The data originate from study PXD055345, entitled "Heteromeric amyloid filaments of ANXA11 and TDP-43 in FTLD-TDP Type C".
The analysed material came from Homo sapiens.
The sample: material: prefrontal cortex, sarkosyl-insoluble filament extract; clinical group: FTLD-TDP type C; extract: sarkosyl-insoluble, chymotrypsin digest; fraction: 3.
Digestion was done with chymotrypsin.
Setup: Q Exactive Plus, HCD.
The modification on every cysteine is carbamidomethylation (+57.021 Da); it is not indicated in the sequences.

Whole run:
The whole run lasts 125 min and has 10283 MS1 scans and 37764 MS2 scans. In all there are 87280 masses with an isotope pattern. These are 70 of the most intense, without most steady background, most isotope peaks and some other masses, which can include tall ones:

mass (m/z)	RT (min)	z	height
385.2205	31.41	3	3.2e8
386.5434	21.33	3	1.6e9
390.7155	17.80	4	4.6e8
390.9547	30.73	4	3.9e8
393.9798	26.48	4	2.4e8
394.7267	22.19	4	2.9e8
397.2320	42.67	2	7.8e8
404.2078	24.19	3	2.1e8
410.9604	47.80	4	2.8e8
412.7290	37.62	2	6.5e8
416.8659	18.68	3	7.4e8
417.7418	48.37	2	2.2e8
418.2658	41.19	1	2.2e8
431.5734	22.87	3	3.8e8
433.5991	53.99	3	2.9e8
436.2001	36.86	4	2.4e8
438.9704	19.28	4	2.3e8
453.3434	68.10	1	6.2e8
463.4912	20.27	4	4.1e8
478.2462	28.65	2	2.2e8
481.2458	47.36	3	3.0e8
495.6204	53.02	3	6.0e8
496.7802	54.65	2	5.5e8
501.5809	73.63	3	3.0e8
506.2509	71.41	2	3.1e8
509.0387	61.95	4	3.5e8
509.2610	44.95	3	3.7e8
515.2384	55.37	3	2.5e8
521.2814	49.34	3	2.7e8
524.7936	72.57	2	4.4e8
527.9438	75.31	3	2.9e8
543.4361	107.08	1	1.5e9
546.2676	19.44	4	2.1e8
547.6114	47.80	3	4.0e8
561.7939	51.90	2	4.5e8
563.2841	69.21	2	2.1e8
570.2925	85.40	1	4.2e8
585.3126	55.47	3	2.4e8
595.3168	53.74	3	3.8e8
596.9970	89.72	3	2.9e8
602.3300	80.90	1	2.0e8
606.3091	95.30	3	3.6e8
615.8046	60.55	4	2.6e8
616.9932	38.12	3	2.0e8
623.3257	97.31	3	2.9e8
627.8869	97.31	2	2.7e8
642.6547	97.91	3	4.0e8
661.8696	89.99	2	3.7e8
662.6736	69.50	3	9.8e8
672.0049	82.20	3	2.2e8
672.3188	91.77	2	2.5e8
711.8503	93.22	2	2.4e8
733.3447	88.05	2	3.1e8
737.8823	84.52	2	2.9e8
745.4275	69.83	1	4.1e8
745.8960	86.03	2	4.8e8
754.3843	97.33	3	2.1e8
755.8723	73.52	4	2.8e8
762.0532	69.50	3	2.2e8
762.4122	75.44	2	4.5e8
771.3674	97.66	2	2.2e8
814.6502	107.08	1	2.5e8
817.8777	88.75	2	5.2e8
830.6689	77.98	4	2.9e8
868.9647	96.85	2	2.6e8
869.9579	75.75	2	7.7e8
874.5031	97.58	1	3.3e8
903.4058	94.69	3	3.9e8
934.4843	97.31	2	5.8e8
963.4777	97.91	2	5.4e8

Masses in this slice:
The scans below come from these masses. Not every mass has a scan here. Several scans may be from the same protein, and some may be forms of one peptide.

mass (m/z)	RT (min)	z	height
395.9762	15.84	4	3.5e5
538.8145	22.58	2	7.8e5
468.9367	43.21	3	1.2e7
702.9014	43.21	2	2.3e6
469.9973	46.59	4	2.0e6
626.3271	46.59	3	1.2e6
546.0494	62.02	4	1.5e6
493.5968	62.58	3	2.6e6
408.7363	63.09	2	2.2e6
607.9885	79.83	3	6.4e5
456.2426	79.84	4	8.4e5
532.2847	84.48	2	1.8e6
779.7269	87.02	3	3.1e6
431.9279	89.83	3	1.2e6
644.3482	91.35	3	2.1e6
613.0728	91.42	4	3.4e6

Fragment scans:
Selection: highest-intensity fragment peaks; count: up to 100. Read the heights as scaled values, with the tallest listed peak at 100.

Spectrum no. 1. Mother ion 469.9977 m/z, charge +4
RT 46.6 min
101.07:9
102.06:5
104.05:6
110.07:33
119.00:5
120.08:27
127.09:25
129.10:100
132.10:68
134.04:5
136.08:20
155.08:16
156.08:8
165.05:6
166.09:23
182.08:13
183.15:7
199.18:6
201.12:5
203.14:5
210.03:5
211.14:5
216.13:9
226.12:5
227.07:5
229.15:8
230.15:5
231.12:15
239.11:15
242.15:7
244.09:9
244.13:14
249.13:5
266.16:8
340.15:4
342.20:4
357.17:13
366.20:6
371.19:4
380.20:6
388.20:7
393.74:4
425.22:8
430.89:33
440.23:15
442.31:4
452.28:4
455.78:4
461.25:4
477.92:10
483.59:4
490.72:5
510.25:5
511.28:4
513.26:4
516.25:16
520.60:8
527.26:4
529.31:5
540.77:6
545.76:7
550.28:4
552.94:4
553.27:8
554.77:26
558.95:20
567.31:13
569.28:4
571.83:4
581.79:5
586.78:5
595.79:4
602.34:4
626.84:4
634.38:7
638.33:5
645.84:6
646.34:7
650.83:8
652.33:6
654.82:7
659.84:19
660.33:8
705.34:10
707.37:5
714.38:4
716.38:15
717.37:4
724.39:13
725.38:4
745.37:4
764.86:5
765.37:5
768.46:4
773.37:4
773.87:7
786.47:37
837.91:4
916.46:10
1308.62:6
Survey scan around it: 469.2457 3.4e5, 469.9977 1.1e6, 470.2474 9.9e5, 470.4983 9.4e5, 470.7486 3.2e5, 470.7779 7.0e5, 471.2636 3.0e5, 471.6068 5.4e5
Call: KHTPASHPDHPLLQDAL 0.99
Explained peaks: 132.10 y1, 203.14 y2, 707.37 y13^2, 266.16 b2, 380.20 b7^2, 554.77 b10^2, 659.84 b12^2, 440.23 b12^3, 716.38 b13^2, 477.92 b13^3, 520.60 b14^3, 837.91 b15^2, 558.95 b15^3, 249.13 b2-NH3, 371.19 b7-H2O^2, 545.76 b10-H2O^2, 650.83 b12-H2O^2, 357.17 int(LQD), 452.28 int(PLLQ), 567.31 int(PLLQD), 101.07 immonium Q, 110.07 immonium H

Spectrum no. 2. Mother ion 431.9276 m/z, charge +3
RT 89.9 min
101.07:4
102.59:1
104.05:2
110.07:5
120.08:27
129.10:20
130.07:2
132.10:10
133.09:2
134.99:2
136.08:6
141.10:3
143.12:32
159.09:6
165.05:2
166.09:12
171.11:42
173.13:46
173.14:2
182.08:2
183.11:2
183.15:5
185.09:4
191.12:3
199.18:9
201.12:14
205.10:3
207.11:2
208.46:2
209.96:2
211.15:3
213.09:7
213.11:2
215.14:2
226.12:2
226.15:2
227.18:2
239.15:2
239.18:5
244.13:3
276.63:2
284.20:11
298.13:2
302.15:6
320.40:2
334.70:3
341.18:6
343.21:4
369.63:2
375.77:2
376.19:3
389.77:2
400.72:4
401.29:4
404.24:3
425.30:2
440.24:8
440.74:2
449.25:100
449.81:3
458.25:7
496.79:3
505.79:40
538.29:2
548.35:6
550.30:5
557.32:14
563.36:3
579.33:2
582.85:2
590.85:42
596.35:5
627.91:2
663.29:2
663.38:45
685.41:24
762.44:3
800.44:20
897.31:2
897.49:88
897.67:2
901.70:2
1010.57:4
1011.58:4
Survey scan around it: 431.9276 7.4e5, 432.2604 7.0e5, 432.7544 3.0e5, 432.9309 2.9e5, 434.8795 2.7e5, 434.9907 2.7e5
Call: LGILPDKVRPW 0.99
Explained peaks: 205.10 y1, 302.15 y2, 458.25 y3, 557.32 y4, 685.41 y5, 343.21 y5^2, 800.44 y6, 400.72 y6^2, 897.49 y7, 449.25 y7^2, 505.79 y8^2, 590.85 y10^2, 171.11 b2, 284.20 b3, 334.70 y5-NH3^2, 440.24 y7-H2O^2, 440.74 y7-NH3^2, 496.79 y8-H2O^2, 143.12 a2, 183.15 int(LP-CO), 185.09 int(PD-CO), 199.18 int(IL-CO), 211.15 int(LP), 213.09 int(PD), 227.18 int(IL), 244.13 int(DK), 341.18 int(PDK), 596.35 int(PDKVR), 159.09 immonium W

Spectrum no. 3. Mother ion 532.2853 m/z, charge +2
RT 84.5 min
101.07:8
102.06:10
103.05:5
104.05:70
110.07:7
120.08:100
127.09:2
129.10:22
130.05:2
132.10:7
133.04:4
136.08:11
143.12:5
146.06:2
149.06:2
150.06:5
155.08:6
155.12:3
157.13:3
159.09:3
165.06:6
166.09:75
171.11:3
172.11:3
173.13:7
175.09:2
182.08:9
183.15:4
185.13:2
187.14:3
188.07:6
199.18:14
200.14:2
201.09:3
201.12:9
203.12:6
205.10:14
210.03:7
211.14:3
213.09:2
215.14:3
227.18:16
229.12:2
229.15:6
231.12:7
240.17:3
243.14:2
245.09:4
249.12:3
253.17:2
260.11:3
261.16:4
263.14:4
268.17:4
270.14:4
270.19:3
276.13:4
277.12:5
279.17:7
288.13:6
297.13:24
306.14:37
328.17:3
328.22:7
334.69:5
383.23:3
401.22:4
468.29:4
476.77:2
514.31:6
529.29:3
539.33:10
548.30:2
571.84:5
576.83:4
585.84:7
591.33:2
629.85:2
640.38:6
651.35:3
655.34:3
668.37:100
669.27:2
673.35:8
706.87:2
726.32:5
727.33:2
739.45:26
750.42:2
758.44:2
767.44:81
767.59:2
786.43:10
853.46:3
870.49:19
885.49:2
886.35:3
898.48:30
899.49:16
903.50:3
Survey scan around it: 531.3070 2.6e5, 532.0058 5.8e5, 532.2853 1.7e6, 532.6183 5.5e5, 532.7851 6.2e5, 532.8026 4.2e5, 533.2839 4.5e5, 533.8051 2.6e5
Call: RLPTAEVMF 0.95
Explained peaks: 166.09 y1, 297.13 y2, 270.19 b2, 468.29 b4, 539.33 b5, 668.37 b6, 334.69 b6^2, 767.44 b7, 898.48 b8, 253.17 b2-NH3, 261.16 b5-H2O^2, 651.35 b6-NH3, 750.42 b7-NH3, 640.38 a6, 739.45 a7, 870.49 a8, 183.15 int(LP-CO), 201.09 int(AE), 201.12 int(EV-CO), 203.12 int(VM-CO), 211.14 int(LP), 229.12 int(EV), 231.12 int(VM), 270.14 int(PTA), 383.23 int(LPTA), 102.06 immonium E, 104.05 immonium M, 120.08 immonium F

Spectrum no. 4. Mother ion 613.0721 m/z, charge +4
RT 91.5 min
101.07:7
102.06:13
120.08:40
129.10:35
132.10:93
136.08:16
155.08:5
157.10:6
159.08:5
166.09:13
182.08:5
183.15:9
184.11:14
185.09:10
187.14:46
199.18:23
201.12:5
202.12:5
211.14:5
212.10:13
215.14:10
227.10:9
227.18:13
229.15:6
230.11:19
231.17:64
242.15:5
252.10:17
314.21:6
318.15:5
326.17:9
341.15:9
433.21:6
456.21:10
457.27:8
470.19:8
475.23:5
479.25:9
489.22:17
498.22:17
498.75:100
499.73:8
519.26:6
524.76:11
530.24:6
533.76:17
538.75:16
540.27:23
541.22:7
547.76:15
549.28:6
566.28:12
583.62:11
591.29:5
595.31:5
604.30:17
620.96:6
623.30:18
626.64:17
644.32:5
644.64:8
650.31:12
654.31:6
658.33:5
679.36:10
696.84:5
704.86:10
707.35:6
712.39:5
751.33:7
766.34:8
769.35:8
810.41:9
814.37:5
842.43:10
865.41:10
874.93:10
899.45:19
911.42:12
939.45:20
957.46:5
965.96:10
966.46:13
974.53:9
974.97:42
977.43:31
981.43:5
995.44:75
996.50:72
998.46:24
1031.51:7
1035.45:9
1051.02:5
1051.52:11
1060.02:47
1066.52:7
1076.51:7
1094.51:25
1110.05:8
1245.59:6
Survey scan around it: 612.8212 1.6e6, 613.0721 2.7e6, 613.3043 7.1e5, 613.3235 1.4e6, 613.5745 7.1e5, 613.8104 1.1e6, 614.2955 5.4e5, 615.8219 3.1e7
Call: AGDKFKEEKVFEPNEEALGVVL picked at isotope +1 0.90
Explained peaks: 132.10 y1, 231.17 y2, 519.26 b5, 704.86 b12^2, 810.41 b14^2, 874.93 b15^2, 583.62 b15^3, 939.45 b16^2, 626.64 b16^3, 974.97 b17^2, 650.31 b17^3, 1031.51 b18^2, 1060.02 b19^2, 965.96 b17-H2O^2, 966.46 b17-NH3^2, 1051.02 b19-H2O^2, 1051.52 b19-NH3^2, 101.07 a2, 242.15 int(ALG), 341.15 int(EPN), 470.19 int(EPNE), 541.22 int(PNEEA), 654.31 int(PNEEAL), 102.06 immonium E, 120.08 immonium F

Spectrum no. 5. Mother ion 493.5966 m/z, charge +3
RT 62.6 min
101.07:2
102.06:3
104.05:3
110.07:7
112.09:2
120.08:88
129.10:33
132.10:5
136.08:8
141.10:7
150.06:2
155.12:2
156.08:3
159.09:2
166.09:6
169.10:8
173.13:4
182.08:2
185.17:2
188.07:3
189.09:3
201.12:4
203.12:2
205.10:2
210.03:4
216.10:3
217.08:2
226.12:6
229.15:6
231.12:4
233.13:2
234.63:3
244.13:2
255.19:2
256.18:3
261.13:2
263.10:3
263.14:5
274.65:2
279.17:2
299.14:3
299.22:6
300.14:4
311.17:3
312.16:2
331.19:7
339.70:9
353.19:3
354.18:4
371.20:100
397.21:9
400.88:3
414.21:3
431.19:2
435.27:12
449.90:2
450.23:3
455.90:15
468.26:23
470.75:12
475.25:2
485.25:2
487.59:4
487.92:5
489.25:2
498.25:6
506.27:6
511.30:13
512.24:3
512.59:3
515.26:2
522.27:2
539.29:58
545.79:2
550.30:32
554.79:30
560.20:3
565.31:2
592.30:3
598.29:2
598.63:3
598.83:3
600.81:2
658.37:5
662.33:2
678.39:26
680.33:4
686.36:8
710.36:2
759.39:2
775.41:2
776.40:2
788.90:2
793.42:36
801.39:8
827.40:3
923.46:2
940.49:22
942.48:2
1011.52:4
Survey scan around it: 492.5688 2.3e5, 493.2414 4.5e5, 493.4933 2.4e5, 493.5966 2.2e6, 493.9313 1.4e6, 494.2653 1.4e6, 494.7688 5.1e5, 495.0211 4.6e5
Call: RVDPAFDKDRFL 0.99
Explained peaks: 132.10 y1, 279.17 y2, 435.27 y3, 550.30 y4, 678.39 y5, 339.70 y5^2, 793.42 y6, 397.21 y6^2, 940.49 y7, 470.75 y7^2, 1011.52 y8, 506.27 y8^2, 554.79 y9^2, 256.18 b2, 371.20 b3, 468.26 b4, 234.63 b4^2, 539.29 b5, 686.36 b6, 801.39 b7, 600.81 b10^2, 331.19 y5-NH3^2, 775.41 y6-H2O, 776.40 y6-NH3, 923.46 y7-NH3, 545.79 y9-H2O^2, 120.08 b2-NH3^2, 353.19 b3-H2O, 354.18 b3-NH3, 226.12 b4-NH3^2, 522.27 b5-NH3, 592.30 b10-NH3^2, 511.30 a5, 658.37 a6, 487.59 precursor-H2O^3, 487.92 precursor-NH3^3, 141.10 int(PA-CO), 169.10 int(PA), 244.13 int(DK), 263.10 int(FD), 312.16 int(VDP), 431.19 int(DPAF), 515.26 int(DKDR), 112.09 immonium R-NH3

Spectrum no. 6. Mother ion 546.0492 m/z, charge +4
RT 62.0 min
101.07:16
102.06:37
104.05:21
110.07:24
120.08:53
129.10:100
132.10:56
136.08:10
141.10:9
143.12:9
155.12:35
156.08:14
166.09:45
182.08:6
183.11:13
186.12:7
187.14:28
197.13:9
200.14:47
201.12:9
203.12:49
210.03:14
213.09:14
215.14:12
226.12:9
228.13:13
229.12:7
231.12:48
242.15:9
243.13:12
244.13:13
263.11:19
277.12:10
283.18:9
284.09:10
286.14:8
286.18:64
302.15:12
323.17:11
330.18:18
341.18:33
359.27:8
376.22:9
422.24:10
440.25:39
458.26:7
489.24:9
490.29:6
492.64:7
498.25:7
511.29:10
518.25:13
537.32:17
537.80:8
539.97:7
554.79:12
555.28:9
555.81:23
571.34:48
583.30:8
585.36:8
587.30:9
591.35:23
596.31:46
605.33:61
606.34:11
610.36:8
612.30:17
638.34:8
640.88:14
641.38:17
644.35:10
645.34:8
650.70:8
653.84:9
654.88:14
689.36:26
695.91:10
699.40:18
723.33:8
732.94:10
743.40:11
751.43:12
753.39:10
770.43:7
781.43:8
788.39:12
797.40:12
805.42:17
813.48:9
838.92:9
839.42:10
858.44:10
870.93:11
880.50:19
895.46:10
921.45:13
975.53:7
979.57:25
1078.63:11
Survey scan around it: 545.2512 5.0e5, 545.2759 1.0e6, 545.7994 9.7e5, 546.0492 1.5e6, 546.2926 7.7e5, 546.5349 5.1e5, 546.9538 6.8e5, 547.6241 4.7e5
Call: VMVVRNPKGEVVEGDPDKVL picked at isotope +1 0.99
Explained peaks: 132.10 y1, 359.27 y3, 571.34 y5, 286.18 y5^2, 743.40 y7, 975.53 y18^2, 650.70 y18^3, 231.12 b2, 330.18 b3, 585.36 b5, 699.40 b6, 555.81 b10^2, 654.88 b12^2, 805.42 b15^2, 203.12 a2, 283.18 int(PKG), 286.14 int(GEV), 341.18 int(PDK), 440.25 int(PDKV), 511.29 int(PKGEV), 102.06 immonium E, 104.05 immonium M

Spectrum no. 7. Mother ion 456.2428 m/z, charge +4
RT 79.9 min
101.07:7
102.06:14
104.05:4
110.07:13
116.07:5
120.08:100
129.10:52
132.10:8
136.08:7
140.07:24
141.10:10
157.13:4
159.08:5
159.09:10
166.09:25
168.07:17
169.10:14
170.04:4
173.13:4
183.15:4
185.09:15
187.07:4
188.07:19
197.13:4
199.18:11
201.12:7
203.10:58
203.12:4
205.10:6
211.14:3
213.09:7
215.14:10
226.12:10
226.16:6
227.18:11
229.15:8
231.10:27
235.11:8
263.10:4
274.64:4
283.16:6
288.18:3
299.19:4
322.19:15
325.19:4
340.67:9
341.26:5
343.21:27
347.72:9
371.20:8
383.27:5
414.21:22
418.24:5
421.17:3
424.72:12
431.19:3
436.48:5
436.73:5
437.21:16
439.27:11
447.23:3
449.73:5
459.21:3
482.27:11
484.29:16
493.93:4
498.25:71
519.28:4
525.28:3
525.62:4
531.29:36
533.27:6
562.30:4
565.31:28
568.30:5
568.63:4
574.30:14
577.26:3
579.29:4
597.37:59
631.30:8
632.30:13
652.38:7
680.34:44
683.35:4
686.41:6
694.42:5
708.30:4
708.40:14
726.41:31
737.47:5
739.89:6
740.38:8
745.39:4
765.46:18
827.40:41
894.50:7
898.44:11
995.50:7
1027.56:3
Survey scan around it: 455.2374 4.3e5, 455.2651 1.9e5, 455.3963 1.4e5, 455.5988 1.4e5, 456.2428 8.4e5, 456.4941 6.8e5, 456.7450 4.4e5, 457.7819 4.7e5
Call: TEILRVDPAFDKDRF 0.99
Explained peaks: 166.09 y1, 322.19 y2, 437.21 y3, 565.31 y4, 283.16 y4^2, 680.34 y5, 340.67 y5^2, 827.40 y6, 414.21 y6^2, 898.44 y7, 449.73 y7^2, 995.50 y8, 498.25 y8^2, 683.35 y11^2, 739.89 y12^2, 531.29 y13^3, 574.30 y14^3, 231.10 b2, 274.64 y4-NH3^2, 213.09 b2-H2O, 694.42 b6-H2O, 347.72 b6-H2O^2, 203.10 a2, 141.10 int(PA-CO), 169.10 int(PA), 199.18 int(IL-CO), 227.18 int(IL), 235.11 int(FD-CO), 263.10 int(FD), 371.20 int(RVD), 431.19 int(DPAF), 484.29 int(LRVD), 102.06 immonium E, 120.08 immonium F

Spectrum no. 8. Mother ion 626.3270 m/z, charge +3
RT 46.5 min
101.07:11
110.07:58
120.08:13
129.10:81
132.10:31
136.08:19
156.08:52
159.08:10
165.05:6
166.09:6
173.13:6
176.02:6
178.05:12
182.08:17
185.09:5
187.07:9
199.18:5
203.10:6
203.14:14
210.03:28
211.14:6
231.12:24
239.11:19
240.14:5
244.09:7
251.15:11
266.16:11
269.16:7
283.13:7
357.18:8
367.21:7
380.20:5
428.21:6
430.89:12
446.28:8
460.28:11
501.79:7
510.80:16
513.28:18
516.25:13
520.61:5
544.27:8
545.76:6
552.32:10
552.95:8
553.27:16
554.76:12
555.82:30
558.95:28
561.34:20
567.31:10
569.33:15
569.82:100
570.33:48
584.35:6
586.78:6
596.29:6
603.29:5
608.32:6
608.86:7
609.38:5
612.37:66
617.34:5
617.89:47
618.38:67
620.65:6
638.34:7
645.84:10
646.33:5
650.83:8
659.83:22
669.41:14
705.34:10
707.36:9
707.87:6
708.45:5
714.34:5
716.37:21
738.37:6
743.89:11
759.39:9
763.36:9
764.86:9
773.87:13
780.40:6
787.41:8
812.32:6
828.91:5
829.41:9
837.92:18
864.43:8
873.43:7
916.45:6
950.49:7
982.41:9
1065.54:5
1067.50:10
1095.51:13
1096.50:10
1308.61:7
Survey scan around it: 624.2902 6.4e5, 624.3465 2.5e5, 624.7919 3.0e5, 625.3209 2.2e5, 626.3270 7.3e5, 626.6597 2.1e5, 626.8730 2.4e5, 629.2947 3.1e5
Same neutral mass as scan 1, in a different charge state and at about the same time. Shared peaks include that scan's b7^2, b10^2, b12^2, b13^2, b15^2, y1, y2 and y13^2.
Call: KHTPASHPDHPLLQDAL 0.99
Explained peaks: 132.10 y1, 203.14 y2, 707.36 y13^2, 266.16 b2, 367.21 b3, 759.39 b7, 380.20 b7^2, 554.76 b10^2, 603.29 b11^2, 659.83 b12^2, 716.37 b13^2, 780.40 b14^2, 837.92 b15^2, 873.43 b16^2, 428.21 y4-H2O, 545.76 b10-H2O^2, 650.83 b12-H2O^2, 707.87 b13-NH3^2, 828.91 b15-H2O^2, 829.41 b15-NH3^2, 864.43 b16-H2O^2, 620.65 precursor-NH3^3, 101.07 immonium Q, 110.07 immonium H

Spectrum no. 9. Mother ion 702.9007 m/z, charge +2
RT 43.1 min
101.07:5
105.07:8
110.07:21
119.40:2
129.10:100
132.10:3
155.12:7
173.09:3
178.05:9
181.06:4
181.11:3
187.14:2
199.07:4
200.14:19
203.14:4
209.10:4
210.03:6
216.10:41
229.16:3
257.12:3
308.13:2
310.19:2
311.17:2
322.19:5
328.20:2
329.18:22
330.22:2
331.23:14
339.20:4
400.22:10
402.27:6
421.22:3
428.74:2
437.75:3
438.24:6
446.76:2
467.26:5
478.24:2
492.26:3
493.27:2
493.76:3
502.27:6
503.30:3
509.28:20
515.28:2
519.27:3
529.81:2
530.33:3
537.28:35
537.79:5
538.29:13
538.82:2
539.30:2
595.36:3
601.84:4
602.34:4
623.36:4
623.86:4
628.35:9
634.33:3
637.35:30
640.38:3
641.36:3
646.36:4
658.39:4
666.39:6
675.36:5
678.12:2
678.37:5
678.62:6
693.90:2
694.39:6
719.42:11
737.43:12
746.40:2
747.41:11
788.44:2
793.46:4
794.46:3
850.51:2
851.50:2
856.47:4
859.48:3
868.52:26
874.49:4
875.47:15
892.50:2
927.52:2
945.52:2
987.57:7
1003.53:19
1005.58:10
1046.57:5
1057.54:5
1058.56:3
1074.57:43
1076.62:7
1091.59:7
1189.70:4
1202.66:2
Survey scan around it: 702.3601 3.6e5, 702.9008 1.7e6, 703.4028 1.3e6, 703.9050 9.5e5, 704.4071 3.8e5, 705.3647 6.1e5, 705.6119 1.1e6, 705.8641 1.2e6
Call: SQLAHPIQQAKAL 0.99
Explained peaks: 132.10 y1, 203.14 y2, 331.23 y3, 402.27 y4, 530.33 y5, 658.39 y6, 868.52 y8, 1005.58 y9, 503.30 y9^2, 1076.62 y10, 538.82 y10^2, 1189.70 y11, 595.36 y11^2, 216.10 b2, 329.18 b3, 400.22 b4, 537.28 b5, 634.33 b6, 747.41 b7, 875.47 b8, 438.24 b8^2, 1003.53 b9, 502.27 b9^2, 1074.57 b10, 537.79 b10^2, 1202.66 b11, 601.84 b11^2, 637.35 b12^2, 641.36 y6-NH3, 851.50 y8-NH3, 199.07 b2-NH3, 311.17 b3-H2O, 519.27 b5-H2O, 493.76 b9-NH3^2, 1057.54 b10-NH3, 628.35 b12-H2O^2, 509.28 a5, 719.42 a7, 1046.57 a10, 693.90 precursor-H2O^2, 694.39 precursor-NH3^2, 181.11 int(AH-CO), 200.14 int(AK), 209.10 int(AH), 257.12 int(QQ), 322.19 int(LAH), 328.20 int(QAK), 339.20 int(PIQ), 467.26 int(PIQQ), 666.39 int(PIQQAK), 101.07 immonium Q, 110.07 immonium H, 602.34 b11^2 M+1

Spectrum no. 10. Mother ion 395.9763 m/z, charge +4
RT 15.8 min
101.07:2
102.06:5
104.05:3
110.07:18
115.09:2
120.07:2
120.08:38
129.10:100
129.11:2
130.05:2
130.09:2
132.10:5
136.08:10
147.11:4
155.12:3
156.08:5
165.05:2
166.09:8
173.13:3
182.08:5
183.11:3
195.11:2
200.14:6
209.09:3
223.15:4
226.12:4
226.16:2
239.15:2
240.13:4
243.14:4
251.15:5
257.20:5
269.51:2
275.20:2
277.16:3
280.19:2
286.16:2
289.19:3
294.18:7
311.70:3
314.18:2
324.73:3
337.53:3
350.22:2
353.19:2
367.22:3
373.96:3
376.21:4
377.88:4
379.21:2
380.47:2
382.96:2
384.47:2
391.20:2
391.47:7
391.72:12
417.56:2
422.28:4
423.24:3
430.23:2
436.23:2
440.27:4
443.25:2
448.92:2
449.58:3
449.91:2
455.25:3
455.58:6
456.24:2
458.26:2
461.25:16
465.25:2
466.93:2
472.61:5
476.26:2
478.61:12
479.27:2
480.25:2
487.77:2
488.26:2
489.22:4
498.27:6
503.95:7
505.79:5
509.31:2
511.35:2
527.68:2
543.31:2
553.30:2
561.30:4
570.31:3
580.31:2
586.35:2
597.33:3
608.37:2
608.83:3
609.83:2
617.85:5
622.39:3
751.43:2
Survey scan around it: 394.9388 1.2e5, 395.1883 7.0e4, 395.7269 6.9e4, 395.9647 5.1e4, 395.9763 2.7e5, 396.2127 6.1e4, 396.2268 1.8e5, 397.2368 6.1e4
Call: AKNKEMKESIKKF 0.99
Explained peaks: 166.09 y1, 294.18 y2, 422.28 y3, 622.39 y5, 311.70 y5^2, 751.43 y6, 376.21 y6^2, 251.15 y6^3, 440.27 y7^2, 505.79 y8^2, 337.53 y8^3, 570.31 y9^2, 423.24 y10^3, 461.25 y11^3, 503.95 y12^3, 200.14 b2, 314.18 b3, 286.16 b5^2, 480.25 b8^2, 580.31 b10^2, 472.61 b12^3, 277.16 y2-NH3, 367.22 y6-H2O^2, 561.30 y9-H2O^2, 183.11 b2-NH3, 553.30 b5-H2O, 391.47 precursor-H2O^4, 391.72 precursor-NH3^4, 458.26 int(KESI), 102.06 immonium E, 104.05 immonium M, 120.08 immonium F

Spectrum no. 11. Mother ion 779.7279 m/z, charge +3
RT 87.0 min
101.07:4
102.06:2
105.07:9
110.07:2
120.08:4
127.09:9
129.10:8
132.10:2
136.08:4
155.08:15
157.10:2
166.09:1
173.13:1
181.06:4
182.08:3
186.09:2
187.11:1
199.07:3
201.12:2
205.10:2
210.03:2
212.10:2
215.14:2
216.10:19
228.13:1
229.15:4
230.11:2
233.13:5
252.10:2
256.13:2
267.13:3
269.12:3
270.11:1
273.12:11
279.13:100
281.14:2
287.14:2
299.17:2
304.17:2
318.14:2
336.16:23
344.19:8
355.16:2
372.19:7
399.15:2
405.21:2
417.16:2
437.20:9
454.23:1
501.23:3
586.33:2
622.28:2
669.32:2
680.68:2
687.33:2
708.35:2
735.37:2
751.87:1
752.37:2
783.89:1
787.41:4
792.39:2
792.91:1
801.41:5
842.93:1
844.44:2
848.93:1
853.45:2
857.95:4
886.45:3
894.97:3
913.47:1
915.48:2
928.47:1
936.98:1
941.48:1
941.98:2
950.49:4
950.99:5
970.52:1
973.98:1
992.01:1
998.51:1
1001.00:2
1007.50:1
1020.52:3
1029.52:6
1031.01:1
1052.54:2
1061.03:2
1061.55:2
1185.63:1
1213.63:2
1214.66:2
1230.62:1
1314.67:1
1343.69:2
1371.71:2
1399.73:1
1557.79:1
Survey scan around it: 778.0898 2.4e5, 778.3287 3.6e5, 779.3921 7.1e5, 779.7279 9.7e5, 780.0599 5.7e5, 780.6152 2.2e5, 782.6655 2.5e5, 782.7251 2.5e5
Call: SQGVESVKKEIDDSVLGQTGPY picked at isotope +1 0.99
Explained peaks: 182.08 y1, 279.13 y2, 336.16 y3, 437.20 y4, 622.28 y6, 735.37 y7, 1061.03 y20^2, 216.10 b2, 273.12 b3, 372.19 b4, 501.23 b5, 687.33 b7, 708.35 b13^2, 751.87 b14^2, 801.41 b15^2, 857.95 b16^2, 886.45 b17^2, 950.49 b18^2, 1001.00 b19^2, 1029.52 b20^2, 318.14 y3-H2O, 752.37 y14-H2O^2, 973.98 y18-H2O^2, 199.07 b2-NH3, 355.16 b4-NH3, 669.32 b7-H2O, 792.39 b15-H2O^2, 848.93 b16-H2O^2, 941.48 b18-H2O^2, 941.98 b18-NH3^2, 992.01 b19-H2O^2, 1020.52 b20-H2O^2, 344.19 a4, 127.09 int(GP-CO), 129.10 int(GV-CO), 155.08 int(GP), 157.10 int(GV), 186.09 int(QG), 187.11 int(SV), 212.10 int(QT-H2O), 230.11 int(QT), 256.13 int(TGP), 269.12 int(GQT-H2O), 287.14 int(GQT), 299.17 int(LGQ), 417.16 int(DDSV), 101.07 immonium Q, 102.06 immonium E, 136.08 immonium Y, 950.99 b18^2 M+1

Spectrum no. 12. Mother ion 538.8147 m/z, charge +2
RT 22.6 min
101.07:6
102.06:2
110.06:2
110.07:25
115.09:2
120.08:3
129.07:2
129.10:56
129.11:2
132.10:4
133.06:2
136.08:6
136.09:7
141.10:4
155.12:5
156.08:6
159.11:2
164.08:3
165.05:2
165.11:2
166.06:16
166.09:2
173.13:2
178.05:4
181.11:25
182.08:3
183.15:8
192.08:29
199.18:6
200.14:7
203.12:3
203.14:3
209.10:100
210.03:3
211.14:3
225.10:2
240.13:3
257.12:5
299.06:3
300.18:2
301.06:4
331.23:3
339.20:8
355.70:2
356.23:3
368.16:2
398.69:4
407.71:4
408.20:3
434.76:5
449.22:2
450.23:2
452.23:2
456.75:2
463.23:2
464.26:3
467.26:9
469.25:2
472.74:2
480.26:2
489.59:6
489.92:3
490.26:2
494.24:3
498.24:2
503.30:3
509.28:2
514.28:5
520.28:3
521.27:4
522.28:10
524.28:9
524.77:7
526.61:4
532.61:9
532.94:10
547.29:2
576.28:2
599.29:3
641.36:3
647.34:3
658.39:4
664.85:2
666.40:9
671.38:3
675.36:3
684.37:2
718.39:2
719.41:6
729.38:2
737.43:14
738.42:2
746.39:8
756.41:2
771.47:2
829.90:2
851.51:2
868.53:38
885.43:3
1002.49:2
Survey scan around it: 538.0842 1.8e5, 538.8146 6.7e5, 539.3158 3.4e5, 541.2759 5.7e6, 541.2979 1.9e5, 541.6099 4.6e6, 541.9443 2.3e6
Compared with scan 9, the neutral mass is about 328.17 Da lighter. Recurring here: scan 9's y1, y2, y3, y6, y8 and y9^2. Shifted by that mass: that scan's b5 to 209.10 (b2 here), b8 to 547.29 (b5 here), b9 to 675.36 (b6 here), b10 to 746.39 (b7 here).
Call: AHPIQQAKAL 0.99
Explained peaks: 132.10 y1, 203.14 y2, 331.23 y3, 658.39 y6, 771.47 y7, 868.53 y8, 434.76 y8^2, 503.30 y9^2, 209.10 b2, 547.29 b5, 675.36 b6, 746.39 b7, 641.36 y6-NH3, 851.51 y8-NH3, 464.26 b9-H2O^2, 181.11 a2, 718.39 a7, 339.20 int(PIQ), 467.26 int(PIQQ), 666.40 int(PIQQAK), 101.07 immonium Q, 110.07 immonium H

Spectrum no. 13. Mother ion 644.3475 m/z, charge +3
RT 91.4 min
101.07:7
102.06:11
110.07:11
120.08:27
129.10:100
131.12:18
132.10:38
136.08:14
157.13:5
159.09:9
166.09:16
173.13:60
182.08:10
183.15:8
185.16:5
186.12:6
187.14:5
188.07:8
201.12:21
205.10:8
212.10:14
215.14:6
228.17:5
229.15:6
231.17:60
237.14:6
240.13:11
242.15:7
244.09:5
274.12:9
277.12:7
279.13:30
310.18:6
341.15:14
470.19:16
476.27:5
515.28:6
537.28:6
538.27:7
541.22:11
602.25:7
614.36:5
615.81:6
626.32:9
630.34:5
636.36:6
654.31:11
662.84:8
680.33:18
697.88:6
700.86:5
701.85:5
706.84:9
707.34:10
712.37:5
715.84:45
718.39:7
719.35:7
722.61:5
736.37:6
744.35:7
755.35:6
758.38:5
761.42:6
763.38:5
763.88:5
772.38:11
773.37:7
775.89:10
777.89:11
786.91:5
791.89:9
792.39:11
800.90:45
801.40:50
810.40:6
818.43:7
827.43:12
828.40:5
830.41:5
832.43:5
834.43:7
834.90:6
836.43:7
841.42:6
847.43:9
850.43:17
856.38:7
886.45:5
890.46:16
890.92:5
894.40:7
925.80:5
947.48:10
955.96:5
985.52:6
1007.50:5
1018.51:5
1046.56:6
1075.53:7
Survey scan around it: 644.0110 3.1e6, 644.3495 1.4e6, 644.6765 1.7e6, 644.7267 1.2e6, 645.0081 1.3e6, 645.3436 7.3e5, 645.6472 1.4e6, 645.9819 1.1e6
Call: KEEKVFEPNEEALGVVL picked at isotope +1 0.99
Explained peaks: 132.10 y1, 231.17 y2, 515.28 b4, 614.36 b5, 761.42 b6, 890.46 b7, 615.81 b10^2, 680.33 b11^2, 715.84 b12^2, 772.38 b13^2, 800.90 b14^2, 850.43 b15^2, 240.13 b2-H2O, 706.84 b12-H2O^2, 707.34 b12-NH3^2, 763.38 b13-H2O^2, 763.88 b13-NH3^2, 791.89 b14-H2O^2, 792.39 b14-NH3^2, 841.42 b15-H2O^2, 242.15 int(ALG), 341.15 int(EPN), 470.19 int(EPNE), 654.31 int(PNEEAL), 102.06 immonium E, 120.08 immonium F, 801.40 b14^2 M+1

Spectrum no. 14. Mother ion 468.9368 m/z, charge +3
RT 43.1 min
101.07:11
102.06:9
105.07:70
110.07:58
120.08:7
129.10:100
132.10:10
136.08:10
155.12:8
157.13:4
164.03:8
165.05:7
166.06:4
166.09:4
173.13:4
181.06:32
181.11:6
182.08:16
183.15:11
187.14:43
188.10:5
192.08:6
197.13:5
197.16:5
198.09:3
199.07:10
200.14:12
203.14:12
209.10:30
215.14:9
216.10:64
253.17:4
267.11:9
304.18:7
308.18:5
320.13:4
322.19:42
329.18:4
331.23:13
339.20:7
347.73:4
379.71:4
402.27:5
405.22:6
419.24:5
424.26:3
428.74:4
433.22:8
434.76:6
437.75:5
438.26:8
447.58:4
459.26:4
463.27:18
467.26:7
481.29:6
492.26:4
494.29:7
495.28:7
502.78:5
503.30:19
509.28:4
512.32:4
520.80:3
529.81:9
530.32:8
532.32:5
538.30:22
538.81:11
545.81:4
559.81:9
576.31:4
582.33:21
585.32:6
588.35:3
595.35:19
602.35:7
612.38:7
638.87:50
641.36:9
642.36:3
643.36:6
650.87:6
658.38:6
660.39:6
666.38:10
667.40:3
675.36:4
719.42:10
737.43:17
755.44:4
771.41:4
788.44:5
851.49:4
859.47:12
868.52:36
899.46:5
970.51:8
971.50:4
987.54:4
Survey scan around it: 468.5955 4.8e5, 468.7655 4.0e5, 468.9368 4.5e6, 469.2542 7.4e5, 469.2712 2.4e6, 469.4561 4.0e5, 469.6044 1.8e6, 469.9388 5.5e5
The same neutral mass as scan 9, in a different charge state and at about the same time. The peaks in common include scan 9's y3, y4, y5, y6, y8, y9^2, y10^2 and y11^2.
Call: SQLAHPIQQAKAL 0.99
Explained peaks: 132.10 y1, 203.14 y2, 331.23 y3, 402.27 y4, 530.32 y5, 658.38 y6, 868.52 y8, 434.76 y8^2, 503.30 y9^2, 538.81 y10^2, 595.35 y11^2, 216.10 b2, 329.18 b3, 641.36 y6-NH3, 851.49 y8-NH3, 650.87 y12-NH3^2, 198.09 b2-H2O, 199.07 b2-NH3, 188.10 a2, 322.19 int(LAH), 339.20 int(PIQ), 419.24 int(LAHP), 467.26 int(PIQQ), 538.30 int(PIQQA), 101.07 immonium Q, 110.07 immonium H

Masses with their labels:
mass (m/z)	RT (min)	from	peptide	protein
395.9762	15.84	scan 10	AKNKEMKESIKKF	TIMM44
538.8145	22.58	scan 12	AHPIQQAKAL	TIMM44
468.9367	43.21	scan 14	SQLAHPIQQAKAL	TIMM44
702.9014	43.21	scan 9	SQLAHPIQQAKAL	TIMM44
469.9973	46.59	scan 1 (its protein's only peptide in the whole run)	KHTPASHPDHPLLQDAL	BCR (rests on one peptide)
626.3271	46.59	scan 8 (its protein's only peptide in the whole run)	KHTPASHPDHPLLQDAL	BCR (rests on one peptide)
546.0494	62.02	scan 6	VMVVRNPKGEVVEGDPDKVL picked at isotope +1	TIMM44
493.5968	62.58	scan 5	RVDPAFDKDRFL	TIMM44
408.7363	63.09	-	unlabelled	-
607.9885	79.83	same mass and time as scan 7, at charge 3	TEILRVDPAFDKDRF	TIMM44
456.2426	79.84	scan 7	TEILRVDPAFDKDRF	TIMM44
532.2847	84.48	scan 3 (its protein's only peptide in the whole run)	RLPTAEVMF	GIPC1 (rests on one peptide)
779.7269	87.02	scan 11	SQGVESVKKEIDDSVLGQTGPY picked at isotope +1	TIMM44
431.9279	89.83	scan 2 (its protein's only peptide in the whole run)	LGILPDKVRPW	ZSCAN18 (rests on one peptide)
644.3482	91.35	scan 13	KEEKVFEPNEEALGVVL picked at isotope +1	TIMM44
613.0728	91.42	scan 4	AGDKFKEEKVFEPNEEALGVVL picked at isotope +1	TIMM44

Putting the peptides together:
- Scans 4, 5, 6, 7, 9, 10, 11, 12, 13 and 14: 9 peptides of Mitochondrial import inner membrane translocase subunit TIM44 (TIMM44, O43615). These scans cover residues 72-84, 180-201, 214-235, 301-316, 349-361 and 398-417 of its 452 residues.